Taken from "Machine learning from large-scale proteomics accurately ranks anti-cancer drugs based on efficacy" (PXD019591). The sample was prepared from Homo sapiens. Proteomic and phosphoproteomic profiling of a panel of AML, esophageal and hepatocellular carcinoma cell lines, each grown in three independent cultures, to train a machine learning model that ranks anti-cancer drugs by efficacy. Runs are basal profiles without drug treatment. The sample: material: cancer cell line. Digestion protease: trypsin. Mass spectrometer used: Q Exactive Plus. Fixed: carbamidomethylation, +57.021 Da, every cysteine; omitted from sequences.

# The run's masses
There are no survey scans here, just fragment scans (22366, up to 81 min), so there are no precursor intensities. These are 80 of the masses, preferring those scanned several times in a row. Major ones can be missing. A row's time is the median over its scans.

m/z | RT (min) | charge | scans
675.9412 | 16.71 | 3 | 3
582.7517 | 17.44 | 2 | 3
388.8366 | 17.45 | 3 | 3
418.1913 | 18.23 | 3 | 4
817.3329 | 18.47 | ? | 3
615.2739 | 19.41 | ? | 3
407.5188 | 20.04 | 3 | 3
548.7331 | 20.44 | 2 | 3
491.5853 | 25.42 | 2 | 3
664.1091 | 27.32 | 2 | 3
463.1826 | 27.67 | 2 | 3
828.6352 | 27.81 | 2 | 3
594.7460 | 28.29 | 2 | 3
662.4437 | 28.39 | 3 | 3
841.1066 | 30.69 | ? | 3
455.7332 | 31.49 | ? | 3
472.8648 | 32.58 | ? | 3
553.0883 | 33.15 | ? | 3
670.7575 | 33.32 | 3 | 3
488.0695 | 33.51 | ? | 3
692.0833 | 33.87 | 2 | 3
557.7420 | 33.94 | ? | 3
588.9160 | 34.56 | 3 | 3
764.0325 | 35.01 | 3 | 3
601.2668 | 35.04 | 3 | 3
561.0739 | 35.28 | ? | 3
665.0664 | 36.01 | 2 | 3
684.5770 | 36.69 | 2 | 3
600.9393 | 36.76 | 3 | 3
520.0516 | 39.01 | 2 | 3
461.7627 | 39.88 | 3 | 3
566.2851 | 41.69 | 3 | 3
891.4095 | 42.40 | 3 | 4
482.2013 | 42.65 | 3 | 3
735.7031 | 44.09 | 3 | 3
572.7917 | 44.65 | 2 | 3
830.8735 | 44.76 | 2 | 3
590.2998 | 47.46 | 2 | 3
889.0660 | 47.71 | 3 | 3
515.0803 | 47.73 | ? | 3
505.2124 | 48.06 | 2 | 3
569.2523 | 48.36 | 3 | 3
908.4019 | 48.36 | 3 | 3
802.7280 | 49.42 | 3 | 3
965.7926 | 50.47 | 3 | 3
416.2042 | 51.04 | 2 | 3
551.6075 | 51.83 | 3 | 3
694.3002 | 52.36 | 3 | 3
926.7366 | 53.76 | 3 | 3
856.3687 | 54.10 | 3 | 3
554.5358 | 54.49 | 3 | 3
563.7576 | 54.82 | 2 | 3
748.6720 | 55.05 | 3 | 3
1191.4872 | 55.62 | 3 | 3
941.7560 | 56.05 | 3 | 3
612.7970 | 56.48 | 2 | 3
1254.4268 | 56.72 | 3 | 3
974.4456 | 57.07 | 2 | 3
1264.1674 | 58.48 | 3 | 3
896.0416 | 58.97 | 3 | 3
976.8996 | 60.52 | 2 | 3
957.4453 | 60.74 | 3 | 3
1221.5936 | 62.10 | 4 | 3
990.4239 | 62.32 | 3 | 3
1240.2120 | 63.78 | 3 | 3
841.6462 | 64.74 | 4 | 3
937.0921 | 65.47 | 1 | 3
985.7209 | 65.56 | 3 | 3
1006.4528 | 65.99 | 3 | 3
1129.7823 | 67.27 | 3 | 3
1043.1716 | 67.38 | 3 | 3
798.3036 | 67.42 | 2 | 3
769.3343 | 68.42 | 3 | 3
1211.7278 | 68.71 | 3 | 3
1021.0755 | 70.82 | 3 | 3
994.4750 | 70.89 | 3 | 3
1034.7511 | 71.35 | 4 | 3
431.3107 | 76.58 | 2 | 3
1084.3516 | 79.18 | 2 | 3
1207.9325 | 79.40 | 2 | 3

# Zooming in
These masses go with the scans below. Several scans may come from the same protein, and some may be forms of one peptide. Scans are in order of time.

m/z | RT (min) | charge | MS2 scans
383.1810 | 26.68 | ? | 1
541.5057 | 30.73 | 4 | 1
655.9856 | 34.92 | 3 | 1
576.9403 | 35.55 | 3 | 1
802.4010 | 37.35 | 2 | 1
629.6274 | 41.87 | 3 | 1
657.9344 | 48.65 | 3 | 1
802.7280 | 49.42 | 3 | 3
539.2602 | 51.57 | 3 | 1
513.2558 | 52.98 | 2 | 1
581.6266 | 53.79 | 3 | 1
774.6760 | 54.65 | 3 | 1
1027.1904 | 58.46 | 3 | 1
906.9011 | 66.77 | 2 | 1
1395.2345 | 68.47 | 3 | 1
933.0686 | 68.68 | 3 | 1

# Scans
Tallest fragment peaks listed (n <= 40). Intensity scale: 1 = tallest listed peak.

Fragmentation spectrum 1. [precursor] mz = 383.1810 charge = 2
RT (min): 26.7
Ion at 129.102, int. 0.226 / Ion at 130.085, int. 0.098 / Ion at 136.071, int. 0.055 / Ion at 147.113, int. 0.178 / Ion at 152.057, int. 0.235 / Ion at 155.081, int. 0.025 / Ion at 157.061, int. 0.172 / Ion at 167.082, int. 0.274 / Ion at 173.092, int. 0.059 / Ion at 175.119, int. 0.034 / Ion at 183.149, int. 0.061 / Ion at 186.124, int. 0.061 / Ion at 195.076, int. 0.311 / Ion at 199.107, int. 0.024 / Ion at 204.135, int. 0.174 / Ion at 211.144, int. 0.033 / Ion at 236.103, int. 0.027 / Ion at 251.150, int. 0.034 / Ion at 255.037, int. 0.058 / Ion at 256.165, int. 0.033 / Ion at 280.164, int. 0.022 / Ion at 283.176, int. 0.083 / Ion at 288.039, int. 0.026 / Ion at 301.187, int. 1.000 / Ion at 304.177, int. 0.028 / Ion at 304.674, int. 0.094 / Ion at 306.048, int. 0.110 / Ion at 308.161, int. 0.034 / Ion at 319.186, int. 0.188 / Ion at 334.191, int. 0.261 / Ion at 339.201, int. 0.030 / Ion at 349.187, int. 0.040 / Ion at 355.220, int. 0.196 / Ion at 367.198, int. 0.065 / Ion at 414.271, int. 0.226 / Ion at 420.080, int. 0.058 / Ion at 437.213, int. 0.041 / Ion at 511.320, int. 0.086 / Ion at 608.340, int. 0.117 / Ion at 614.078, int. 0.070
Peak identities:
y3 301.187
precursor-H3PO4^2 334.191
y4 414.271
y1-H2O 129.102
y1 147.113
y2 204.135
b2-H3PO4 157.061
y1-NH3 130.085
y5 511.320
y3-H2O 283.176
b4-H3PO4 367.198
y2-H2O 186.124
int. PL-CO 183.149
b2 255.037
int. PL 211.144
y5^2 256.165
int. PG 155.081
Potential peptides:
1. SS(+79.97)PLPGK, 0.85
2. S(+79.97)SPLPGK, 0.10
Source protein: Sister chromatid cohesion protein PDS5 homolog B (PDS5B, Q9NTI5) (or a close relative)

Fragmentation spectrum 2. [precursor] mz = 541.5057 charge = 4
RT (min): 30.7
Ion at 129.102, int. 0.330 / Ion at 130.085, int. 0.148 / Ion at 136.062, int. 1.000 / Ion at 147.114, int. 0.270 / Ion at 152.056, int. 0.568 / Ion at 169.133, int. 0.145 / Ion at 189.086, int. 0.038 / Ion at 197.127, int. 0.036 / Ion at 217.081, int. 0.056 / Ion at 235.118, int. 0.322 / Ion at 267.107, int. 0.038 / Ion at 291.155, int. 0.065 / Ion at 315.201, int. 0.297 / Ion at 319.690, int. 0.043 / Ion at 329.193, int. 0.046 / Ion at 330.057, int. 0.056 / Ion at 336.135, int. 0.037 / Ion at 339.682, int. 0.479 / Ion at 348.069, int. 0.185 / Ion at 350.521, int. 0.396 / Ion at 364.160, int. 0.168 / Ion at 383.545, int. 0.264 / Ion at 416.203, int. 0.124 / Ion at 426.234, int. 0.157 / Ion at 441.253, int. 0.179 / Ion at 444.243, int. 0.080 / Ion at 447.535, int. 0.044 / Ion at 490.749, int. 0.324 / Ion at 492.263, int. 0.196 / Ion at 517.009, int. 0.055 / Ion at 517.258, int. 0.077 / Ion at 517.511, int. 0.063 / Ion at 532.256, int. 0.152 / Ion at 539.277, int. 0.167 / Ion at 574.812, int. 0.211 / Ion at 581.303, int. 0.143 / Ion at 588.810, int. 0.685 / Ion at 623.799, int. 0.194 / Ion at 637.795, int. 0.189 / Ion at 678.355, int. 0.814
Peak identities:
y6 678.355
y6^2 339.682
y1-H2O 129.102
y3 315.201
y1 147.114
b12-H3PO4^2 637.795
b4 441.253
int. PHE 364.160
y4-H2O 426.234
y1-NH3 130.085
y5 581.303
y4 444.243
precursor-H3PO4^4 isotope 517.258
y5^2 291.155
precursor-H3PO4^4 2nd isotope 517.511
precursor-H3PO4^4 517.009
b6-H3PO4^2 319.690
Potential peptides:
1. VRANS(+79.97)KSEGS(+79.97)PVLPHEPAK, 0.55
2. VRANSKS(+79.97)EGS(+79.97)PVLPHEPAK, 0.20
3. VRANS(+79.97)KS(+79.97)EGSPVLPHEPAK, 0.15
Source protein: TRAF2 and NCK-interacting protein kinase (TNIK, Q9UKE5)

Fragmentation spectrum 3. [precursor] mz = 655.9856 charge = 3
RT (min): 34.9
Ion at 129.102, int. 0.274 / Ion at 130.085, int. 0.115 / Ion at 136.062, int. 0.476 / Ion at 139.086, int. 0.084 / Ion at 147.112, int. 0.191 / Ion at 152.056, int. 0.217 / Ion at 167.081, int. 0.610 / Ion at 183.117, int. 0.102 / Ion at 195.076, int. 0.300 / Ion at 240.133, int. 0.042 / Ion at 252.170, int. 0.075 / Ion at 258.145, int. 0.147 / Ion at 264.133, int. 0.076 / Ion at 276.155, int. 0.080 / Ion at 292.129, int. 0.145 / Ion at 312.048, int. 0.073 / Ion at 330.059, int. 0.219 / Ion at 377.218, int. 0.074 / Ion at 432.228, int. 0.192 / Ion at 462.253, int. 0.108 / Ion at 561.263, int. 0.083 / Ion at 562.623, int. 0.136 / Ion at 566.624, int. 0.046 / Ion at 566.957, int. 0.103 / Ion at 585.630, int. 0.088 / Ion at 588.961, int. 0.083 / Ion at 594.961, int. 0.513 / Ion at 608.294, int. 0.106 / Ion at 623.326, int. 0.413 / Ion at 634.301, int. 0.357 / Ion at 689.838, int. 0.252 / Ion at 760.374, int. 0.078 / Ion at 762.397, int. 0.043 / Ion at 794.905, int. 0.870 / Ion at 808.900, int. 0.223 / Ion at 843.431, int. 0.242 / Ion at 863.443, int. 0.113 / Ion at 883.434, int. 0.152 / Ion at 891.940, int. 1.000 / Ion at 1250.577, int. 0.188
Peak identities:
y14^2 794.905
precursor-H3PO4^3 623.326
y6 634.301
y1-H2O 129.102
y12^2 689.838
y15^2 843.431
y8^2 432.228
y1 147.112
y11 1250.577
y2-H2O 258.145
y15^3 562.623
y1-NH3 130.085
y8 863.443
y4 462.253
y10^2 561.263
y2 276.155
b4-H3PO4 377.218
y7 762.397
Potential peptides:
1. IS(+79.97)PPIKEEETKGDSVEK, 0.99
Source protein: Zinc finger CCCH domain-containing protein 14 (ZC3H14, Q6PJT7)

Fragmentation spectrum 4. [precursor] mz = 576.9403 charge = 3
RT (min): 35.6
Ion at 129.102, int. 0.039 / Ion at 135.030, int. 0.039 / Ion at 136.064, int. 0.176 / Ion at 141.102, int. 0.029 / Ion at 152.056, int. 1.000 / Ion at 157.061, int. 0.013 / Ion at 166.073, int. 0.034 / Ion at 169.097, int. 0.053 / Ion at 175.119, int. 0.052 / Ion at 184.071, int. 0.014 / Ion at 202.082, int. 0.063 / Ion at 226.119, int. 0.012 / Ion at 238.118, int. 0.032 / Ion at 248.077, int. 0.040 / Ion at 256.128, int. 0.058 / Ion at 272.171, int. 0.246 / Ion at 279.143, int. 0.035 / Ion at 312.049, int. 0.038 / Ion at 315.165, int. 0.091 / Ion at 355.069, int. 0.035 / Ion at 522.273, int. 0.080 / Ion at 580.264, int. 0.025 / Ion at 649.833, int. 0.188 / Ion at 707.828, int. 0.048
Peak identities:
y2 272.171
b3 315.165
b2 202.082
int. PAS 256.128
y1 175.119
y13^2 707.828
int. PAS-H2O 238.118
y10^2 580.264
b2-H2O 184.071
Potential peptides:
1. NSLPASPAHQLSSS(+79.97)PR, 0.60
2. NSLPASPAHQLS(+79.97)SSPR, 0.15
3. NSLPASPAHQLSS(+79.97)SPR, 0.10
Source protein: Histone-lysine N-methyltransferase, H3 lysine-79 specific (DOT1L, Q8TEK3)

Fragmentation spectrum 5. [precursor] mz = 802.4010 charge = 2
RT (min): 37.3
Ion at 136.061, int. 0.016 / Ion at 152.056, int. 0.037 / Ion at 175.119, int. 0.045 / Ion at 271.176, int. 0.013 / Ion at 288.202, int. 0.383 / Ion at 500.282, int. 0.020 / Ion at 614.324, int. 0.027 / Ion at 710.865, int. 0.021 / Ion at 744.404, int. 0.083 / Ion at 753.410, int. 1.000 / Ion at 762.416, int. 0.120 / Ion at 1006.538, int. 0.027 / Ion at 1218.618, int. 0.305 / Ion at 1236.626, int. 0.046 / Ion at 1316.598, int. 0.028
Peak identities:
precursor-H3PO4^2 753.410
y2 288.202
b12-H3PO4 1218.618
y1 175.119
b12 1316.598
y5 614.324
b10-H3PO4 1006.538
y4 500.282
y2-NH3 271.176
Potential peptides:
1. LGS(+79.97)QPIRASNPDLR, 0.75
2. LGSQPIRAS(+79.97)NPDLR, 0.15
Source protein: TRAF2 and NCK-interacting protein kinase (TNIK, Q9UKE5)

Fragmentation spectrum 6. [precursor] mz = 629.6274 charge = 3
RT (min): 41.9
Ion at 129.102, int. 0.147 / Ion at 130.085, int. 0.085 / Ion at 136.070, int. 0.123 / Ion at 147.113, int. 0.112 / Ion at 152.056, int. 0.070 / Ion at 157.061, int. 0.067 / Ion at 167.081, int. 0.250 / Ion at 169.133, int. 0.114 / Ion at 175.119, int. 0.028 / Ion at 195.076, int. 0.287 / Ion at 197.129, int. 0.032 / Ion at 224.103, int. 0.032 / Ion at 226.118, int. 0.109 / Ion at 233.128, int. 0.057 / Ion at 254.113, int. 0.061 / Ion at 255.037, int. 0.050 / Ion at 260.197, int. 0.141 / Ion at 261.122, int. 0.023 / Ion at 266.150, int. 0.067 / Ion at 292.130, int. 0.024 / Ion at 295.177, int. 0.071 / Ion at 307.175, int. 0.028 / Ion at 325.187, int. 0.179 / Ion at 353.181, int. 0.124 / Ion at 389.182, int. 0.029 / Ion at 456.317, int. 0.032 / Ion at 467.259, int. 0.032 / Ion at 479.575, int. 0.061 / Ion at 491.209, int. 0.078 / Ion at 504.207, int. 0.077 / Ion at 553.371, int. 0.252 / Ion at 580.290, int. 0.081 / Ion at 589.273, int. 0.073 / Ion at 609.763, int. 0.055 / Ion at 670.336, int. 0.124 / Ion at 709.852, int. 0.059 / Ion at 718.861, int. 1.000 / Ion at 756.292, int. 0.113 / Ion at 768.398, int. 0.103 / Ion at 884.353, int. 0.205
Peak identities:
y12^2 718.861
y5 553.371
y1-H2O 129.102
y2 260.197
y11^2 670.336
b4-H3PO4 353.181
int. PV-CO 169.133
b13-NH3^2 756.292
y1 147.113
int. QP 226.118
y13^2 768.398
y1-NH3 130.085
y10-NH3^2 580.290
int. PYQD 504.207
b2-H3PO4 157.061
b3-H3PO4 254.113
y12-H2O^2 709.852
int. PY-CO 233.128
b2 255.037
int. PV 197.129
y4 456.317
y8^2 467.259
int. PYQ 389.182
int. YQ 292.130
int. PY 261.122
Potential peptides:
1. SS(+79.97)PVPYQDHDQPPVLK, 0.85
2. S(+79.97)SPVPYQDHDQPPVLK, 0.15
Source protein: Histone-lysine N-methyltransferase, H3 lysine-79 specific (DOT1L, Q8TEK3)

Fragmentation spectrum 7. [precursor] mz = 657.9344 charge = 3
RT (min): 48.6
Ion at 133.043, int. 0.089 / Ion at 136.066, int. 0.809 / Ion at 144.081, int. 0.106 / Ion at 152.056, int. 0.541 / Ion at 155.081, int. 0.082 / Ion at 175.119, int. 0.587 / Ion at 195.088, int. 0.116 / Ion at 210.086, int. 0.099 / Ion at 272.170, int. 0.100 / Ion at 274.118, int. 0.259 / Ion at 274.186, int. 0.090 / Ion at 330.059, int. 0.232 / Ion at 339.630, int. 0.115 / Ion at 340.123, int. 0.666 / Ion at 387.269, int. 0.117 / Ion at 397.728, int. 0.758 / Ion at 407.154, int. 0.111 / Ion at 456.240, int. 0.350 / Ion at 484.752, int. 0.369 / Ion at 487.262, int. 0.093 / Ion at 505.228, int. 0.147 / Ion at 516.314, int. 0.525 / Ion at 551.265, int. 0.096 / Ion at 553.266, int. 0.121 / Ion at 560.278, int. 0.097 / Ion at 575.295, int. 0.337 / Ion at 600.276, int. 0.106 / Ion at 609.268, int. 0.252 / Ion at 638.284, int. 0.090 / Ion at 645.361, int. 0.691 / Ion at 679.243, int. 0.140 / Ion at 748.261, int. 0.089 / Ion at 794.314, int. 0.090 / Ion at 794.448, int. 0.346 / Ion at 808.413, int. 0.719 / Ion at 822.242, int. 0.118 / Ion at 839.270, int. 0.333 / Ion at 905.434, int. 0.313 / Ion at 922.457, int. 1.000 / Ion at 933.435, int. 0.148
Peak identities:
y7 922.457
y6 808.413
y5 645.361
b7-H3PO4^2 340.123
y1 175.119
y4 516.314
b8-H3PO4 839.270
y7-NH3 905.434
b7-H3PO4 679.243
y3 387.269
b2 195.088
int. NYE 407.154
y2 274.186
C(cam) immonium 133.043
Potential peptides:
1. GHEDS(+79.97)NGCINYEELVR, 0.99
Source protein: Isoform Smooth muscle of Myosin light polypeptide 6 (MYL6, P60660-2)

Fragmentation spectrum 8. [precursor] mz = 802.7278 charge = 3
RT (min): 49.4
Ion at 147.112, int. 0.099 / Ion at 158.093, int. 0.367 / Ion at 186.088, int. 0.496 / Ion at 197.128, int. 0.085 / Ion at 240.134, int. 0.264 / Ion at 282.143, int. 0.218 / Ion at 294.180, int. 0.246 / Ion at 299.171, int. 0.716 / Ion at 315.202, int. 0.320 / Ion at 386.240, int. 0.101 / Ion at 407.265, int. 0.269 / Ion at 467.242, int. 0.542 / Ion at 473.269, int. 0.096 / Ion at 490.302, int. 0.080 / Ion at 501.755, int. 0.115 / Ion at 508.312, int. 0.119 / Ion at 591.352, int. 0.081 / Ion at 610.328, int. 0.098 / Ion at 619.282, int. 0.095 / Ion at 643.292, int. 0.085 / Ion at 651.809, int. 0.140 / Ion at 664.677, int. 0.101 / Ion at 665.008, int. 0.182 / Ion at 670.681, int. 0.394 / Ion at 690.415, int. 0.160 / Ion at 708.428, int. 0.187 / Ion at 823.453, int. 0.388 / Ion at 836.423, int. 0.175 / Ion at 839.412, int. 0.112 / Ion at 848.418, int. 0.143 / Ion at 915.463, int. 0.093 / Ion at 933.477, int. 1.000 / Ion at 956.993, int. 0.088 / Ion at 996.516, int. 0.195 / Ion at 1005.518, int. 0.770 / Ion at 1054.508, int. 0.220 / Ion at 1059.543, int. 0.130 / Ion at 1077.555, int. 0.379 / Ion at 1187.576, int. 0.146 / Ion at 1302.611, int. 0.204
Peak identities: none
Potential peptides: not identified

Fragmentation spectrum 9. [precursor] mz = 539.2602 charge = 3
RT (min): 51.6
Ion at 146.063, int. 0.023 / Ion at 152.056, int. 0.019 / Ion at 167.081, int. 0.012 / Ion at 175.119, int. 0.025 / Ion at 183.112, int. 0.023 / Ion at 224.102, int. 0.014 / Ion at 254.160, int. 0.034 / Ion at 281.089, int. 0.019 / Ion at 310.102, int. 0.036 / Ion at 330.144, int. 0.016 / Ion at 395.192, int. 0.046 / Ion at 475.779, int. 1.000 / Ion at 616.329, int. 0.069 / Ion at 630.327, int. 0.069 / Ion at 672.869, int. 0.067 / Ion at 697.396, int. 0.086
Peak identities:
y9^2 475.779
y7 697.396
y12-H3PO4^2 616.329
y13-H3PO4^2 672.869
int. PR 254.160
y1 175.119
a1 146.063
int. IS(+79.97) 281.089
Potential peptides:
1. (+42.01)-MIS(+79.97)PDPRPSPGLAR, 0.90
Source protein: TRAF3-interacting JNK-activating modulator (TRAF3IP3, Q9Y228)

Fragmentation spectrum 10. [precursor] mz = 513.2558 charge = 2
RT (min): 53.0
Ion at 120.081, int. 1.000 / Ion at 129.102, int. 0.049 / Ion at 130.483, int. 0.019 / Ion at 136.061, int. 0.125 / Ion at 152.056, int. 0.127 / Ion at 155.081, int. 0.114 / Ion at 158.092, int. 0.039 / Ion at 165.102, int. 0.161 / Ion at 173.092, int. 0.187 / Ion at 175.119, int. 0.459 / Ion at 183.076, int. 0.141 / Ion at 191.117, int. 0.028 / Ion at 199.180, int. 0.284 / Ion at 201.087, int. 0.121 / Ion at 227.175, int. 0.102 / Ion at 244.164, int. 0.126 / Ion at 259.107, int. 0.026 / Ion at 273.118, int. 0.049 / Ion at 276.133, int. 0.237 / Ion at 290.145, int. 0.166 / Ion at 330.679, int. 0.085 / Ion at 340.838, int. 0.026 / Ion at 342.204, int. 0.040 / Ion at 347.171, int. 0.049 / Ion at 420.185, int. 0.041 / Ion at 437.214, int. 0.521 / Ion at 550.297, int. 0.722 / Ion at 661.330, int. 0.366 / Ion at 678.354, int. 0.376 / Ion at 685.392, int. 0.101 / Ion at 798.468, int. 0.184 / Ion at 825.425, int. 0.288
Peak identities:
F immonium 120.081
y4 550.297
y3 437.214
y1 175.119
y5 678.354
y5-NH3 661.330
y6 825.425
int. FQ 276.133
a2 173.092
y2 290.145
b2-H2O 183.076
b2 201.087
y5-H2O^2 330.679
y2-NH3 273.118
int. AFQ 347.171
y3-NH3 420.185
y1-NH3 158.092
Potential peptides:
1. EAFQLFDR, 0.99
Source protein: Isoform Smooth muscle of Myosin light polypeptide 6 (MYL6, P60660-2) (or a close relative)

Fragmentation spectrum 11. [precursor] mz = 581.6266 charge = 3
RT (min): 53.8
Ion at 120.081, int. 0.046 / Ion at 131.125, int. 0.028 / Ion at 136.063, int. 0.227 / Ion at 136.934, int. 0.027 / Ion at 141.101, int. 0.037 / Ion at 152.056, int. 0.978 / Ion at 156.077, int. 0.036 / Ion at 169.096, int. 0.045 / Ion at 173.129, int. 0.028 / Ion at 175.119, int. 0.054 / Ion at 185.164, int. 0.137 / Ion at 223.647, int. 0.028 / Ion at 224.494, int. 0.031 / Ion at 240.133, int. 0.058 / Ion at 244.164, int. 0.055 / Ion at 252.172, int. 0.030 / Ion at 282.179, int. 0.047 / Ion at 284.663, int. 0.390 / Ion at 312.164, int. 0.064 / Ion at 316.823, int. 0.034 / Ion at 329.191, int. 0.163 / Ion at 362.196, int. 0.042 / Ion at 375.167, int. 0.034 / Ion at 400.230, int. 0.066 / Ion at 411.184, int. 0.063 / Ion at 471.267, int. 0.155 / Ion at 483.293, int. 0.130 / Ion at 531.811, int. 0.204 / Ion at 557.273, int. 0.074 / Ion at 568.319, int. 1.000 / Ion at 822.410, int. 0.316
Peak identities:
y6 568.319
y6^2 284.663
b8-H3PO4 822.410
y3 329.191
y5 471.267
b5-H3PO4 557.273
y4 400.230
y3-NH3 312.164
int. AAP 240.133
y1 175.119
int. PAL 282.179
int. PA 169.096
int. PA-CO 141.101
b3 375.167
Potential peptides:
1. M(+15.99)VQLS(+79.97)PPALAAPAAPGR, 0.99
Source protein: T-cell acute lymphocytic leukemia protein 1 (TAL1, P17542)

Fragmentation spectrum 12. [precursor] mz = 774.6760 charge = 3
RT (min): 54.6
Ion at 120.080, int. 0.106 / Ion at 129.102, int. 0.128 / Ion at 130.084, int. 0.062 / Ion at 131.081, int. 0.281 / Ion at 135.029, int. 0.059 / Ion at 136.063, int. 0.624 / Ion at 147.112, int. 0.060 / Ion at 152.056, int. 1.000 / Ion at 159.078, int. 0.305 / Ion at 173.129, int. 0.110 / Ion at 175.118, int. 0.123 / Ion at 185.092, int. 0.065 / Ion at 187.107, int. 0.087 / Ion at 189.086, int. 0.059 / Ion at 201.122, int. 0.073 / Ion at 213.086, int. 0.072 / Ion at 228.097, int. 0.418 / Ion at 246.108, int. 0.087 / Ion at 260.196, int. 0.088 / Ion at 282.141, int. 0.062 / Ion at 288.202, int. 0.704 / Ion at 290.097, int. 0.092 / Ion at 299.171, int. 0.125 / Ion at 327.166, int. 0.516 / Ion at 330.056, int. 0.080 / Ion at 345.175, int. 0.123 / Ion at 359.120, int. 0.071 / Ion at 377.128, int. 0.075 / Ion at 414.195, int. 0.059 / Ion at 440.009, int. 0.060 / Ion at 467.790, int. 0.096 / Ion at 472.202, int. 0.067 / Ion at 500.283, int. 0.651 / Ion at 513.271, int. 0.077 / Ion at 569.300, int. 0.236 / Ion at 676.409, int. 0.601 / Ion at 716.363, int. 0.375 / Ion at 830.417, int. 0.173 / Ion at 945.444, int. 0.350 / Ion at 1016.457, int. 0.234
Peak identities:
y2 288.202
y4 500.283
b4-H2O 327.166
b3-H2O 228.097
y8-H3PO4 945.444
b2 159.078
a2 131.081
y5-H3PO4 569.300
y7-H3PO4 830.417
y1 175.118
b4 345.175
int. SI-CO 173.129
F immonium 120.080
int. SSD 290.097
b3 246.108
int. SV 187.107
b6-H2O 513.271
int. SSDS 377.128
int. SI 201.122
int. PD 213.086
int. PD-CO 185.092
int. ST 189.086
Potential peptides:
1. SASVVSSDSISTSADNFS(+79.97)PDLR, 0.90
Source protein: Phosphatidylinositol-3,5-bisphosphate 3-phosphatase MTMR2 (MTMR2, Q13614)

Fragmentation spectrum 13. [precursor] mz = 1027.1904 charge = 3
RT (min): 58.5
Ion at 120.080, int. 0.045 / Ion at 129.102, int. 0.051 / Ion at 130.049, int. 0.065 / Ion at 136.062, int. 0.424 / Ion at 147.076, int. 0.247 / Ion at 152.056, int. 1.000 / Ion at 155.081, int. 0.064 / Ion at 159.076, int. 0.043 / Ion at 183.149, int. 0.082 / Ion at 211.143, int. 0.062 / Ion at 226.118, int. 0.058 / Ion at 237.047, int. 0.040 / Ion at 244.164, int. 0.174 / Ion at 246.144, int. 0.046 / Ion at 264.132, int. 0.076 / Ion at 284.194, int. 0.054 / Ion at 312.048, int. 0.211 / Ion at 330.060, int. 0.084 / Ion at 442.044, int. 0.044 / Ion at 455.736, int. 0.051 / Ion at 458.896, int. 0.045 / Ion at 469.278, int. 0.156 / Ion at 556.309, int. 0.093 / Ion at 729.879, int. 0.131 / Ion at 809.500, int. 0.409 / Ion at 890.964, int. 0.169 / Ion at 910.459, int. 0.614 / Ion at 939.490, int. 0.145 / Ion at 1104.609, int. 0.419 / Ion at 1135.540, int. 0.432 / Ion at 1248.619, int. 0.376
Peak identities: none
Potential peptides: unassigned

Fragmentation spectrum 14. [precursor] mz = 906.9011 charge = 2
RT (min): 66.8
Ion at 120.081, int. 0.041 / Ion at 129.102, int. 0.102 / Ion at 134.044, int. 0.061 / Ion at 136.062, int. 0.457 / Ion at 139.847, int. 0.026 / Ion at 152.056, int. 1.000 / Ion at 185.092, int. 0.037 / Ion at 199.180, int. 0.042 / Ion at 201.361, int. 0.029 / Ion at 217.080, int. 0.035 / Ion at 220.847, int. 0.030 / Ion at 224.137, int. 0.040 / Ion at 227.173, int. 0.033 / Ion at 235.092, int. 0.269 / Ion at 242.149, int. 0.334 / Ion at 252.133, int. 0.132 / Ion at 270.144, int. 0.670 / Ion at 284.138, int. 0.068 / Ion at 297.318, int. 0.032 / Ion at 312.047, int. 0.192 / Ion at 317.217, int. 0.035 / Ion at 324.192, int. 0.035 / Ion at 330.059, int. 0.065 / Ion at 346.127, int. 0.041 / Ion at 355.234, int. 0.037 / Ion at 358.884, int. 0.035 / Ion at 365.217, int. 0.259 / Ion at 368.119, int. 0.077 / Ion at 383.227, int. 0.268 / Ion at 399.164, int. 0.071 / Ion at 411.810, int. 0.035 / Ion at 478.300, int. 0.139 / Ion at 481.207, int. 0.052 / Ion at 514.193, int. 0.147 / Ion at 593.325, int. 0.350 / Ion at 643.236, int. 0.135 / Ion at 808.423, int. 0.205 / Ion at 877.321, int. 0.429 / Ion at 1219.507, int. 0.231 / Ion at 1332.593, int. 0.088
Peak identities:
b3-H3PO4 270.144
y7 877.321
y2 235.092
b4-H3PO4 383.227
y10 1219.507
int. PWDD 514.193
int. PWDDE 643.236
y11 1332.593
b3 368.119
int. PWD 399.164
y1 134.044
b4 481.207
y3-H2O 346.127
y2-H2O 217.080
Potential peptides:
1. SS(+79.97)ILLDVKPWDDETD, 0.65
2. S(+79.97)SILLDVKPWDDETD, 0.25
Source protein: Elongation factor 1-beta (EEF1B2, P24534) (or a close relative)

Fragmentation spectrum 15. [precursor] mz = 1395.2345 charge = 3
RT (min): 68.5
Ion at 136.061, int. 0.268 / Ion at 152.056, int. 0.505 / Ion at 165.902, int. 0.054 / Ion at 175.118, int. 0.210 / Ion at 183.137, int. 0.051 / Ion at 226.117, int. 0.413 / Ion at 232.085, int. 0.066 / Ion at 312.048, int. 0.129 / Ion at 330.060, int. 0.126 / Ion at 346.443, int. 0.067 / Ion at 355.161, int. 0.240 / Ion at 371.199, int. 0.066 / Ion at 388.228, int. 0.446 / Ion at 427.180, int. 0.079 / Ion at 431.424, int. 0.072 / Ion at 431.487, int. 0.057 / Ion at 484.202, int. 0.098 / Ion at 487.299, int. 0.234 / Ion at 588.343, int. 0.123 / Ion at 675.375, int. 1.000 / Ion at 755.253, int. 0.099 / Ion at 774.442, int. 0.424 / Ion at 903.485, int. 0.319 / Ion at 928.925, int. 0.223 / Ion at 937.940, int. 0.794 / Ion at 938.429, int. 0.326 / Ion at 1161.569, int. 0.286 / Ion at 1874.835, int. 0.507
Peak identities:
y6 675.375
y3 388.228
y7 774.442
int. PQ 226.117
y8 903.485
y10 1161.569
int. PQE 355.161
y4 487.299
y16-H2O^2 928.925
y1 175.118
y5 588.343
int. PQEE 484.202
int. PVDD 427.180
y3-NH3 371.199
Potential peptides:
1. ENDS(+79.97)SEEVDVFQGSS(+79.97)PVDDIPQEETEEEEVSTVNVR, 0.30
2. ENDSS(+79.97)EEVDVFQGSS(+79.97)PVDDIPQEETEEEEVSTVNVR, 0.30
3. ENDSSEEVDVFQGS(+79.97)S(+79.97)PVDDIPQEETEEEEVSTVNVR, 0.05
4. ENDS(+79.97)SEEVDVFQGS(+79.97)SPVDDIPQEETEEEEVSTVNVR, 0.05
Source protein: Sister chromatid cohesion protein PDS5 homolog B (PDS5B, Q9NTI5), if the peptide is right

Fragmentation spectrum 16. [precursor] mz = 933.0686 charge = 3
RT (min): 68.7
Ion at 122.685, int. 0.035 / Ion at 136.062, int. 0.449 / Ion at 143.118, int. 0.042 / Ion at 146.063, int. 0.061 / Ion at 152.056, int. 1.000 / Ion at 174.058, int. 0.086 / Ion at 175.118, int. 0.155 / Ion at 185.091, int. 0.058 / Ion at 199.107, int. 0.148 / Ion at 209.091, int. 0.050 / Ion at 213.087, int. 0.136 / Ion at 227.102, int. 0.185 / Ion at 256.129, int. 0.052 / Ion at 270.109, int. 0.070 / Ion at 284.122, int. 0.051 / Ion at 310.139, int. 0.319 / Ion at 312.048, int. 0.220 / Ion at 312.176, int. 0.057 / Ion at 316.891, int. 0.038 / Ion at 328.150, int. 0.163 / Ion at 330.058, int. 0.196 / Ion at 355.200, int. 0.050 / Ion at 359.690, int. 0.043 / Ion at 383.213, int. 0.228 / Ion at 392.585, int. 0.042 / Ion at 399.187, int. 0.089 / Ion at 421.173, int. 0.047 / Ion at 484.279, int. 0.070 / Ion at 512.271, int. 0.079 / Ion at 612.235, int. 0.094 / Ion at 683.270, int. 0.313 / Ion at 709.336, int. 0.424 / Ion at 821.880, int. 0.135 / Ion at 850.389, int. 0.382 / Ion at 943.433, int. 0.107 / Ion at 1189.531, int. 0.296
Peak identities:
y6 709.336
y16-H3PO4^2 850.389
int. PET-H2O 310.139
b6-H2O 683.270
y11-H3PO4 1189.531
y3 383.213
int. PET 328.150
y1 175.118
y15-H3PO4^2 821.880
y17-H3PO4^2 943.433
b5-H2O 612.235
int. PETA 399.187
b1 174.058
int. PETAL 512.271
int. GPD 270.109
a1 146.063
y2 312.176
int. GPE 284.122
Potential peptides:
1. (+42.01)-MEPETALWGPDLQGPEQS(+79.97)PNDAHR, 0.90
Source protein: Zinc finger protein 629 (ZNF629, Q9UEG4)

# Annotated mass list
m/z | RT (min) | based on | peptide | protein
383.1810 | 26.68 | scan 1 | SS(+79.97)PLPGK (site uncertain) | PDS5B (or a close relative)
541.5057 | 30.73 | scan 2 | VRANS(+79.97)KSEGS(+79.97)PVLPHEPAK (site uncertain) | TNIK
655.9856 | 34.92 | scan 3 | IS(+79.97)PPIKEEETKGDSVEK | ZC3H14
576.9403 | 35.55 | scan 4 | NSLPASPAHQLSSS(+79.97)PR (site uncertain) | DOT1L
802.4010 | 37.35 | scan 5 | LGS(+79.97)QPIRASNPDLR (site uncertain) | TNIK
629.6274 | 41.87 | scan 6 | SS(+79.97)PVPYQDHDQPPVLK (site uncertain) | DOT1L
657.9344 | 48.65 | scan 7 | GHEDS(+79.97)NGCINYEELVR | MYL6
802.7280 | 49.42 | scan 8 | unlabelled | -
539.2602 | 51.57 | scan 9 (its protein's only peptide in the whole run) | (+42.01)-MIS(+79.97)PDPRPSPGLAR | TRAF3IP3 (rests on one peptide)
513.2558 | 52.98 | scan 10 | EAFQLFDR | MYL6 (or a close relative)
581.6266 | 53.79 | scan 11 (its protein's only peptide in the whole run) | M(+15.99)VQLS(+79.97)PPALAAPAAPGR | TAL1 (rests on one peptide)
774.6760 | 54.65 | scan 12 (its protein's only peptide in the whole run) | SASVVSSDSISTSADNFS(+79.97)PDLR | MTMR2 (rests on one peptide)
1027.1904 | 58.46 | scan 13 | unlabelled | -
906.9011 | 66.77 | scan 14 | SS(+79.97)ILLDVKPWDDETD (site uncertain) | EEF1B2 (or a close relative)
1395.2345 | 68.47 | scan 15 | ENDS(+79.97)SEEVDVFQGSS(+79.97)PVDDIPQEETEEEEVSTVNVR (only a guess) | PDS5B, if the peptide is right
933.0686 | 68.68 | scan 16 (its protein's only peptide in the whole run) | (+42.01)-MEPETALWGPDLQGPEQS(+79.97)PNDAHR | ZNF629 (rests on one peptide)

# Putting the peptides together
- Scans 2 and 5: 2 peptides of TRAF2 and NCK-interacting protein kinase (TNIK, Q9UKE5). These scans cover residues 699-712 and 760-778 of its 1360 residues.
- Scans 4 and 6: 2 peptides of Histone-lysine N-methyltransferase, H3 lysine-79 specific (DOT1L, Q8TEK3). These scans cover residues 996-1011 and 1152-1167 of its 1537 residues.
- Scans 7 and 10: 2 peptides of Isoform Smooth muscle of Myosin light polypeptide 6 (MYL6, P60660-2). These scans cover residues 14-21 and 131-146 of its 151 residues. 1 of the peptides could also come from a close relative.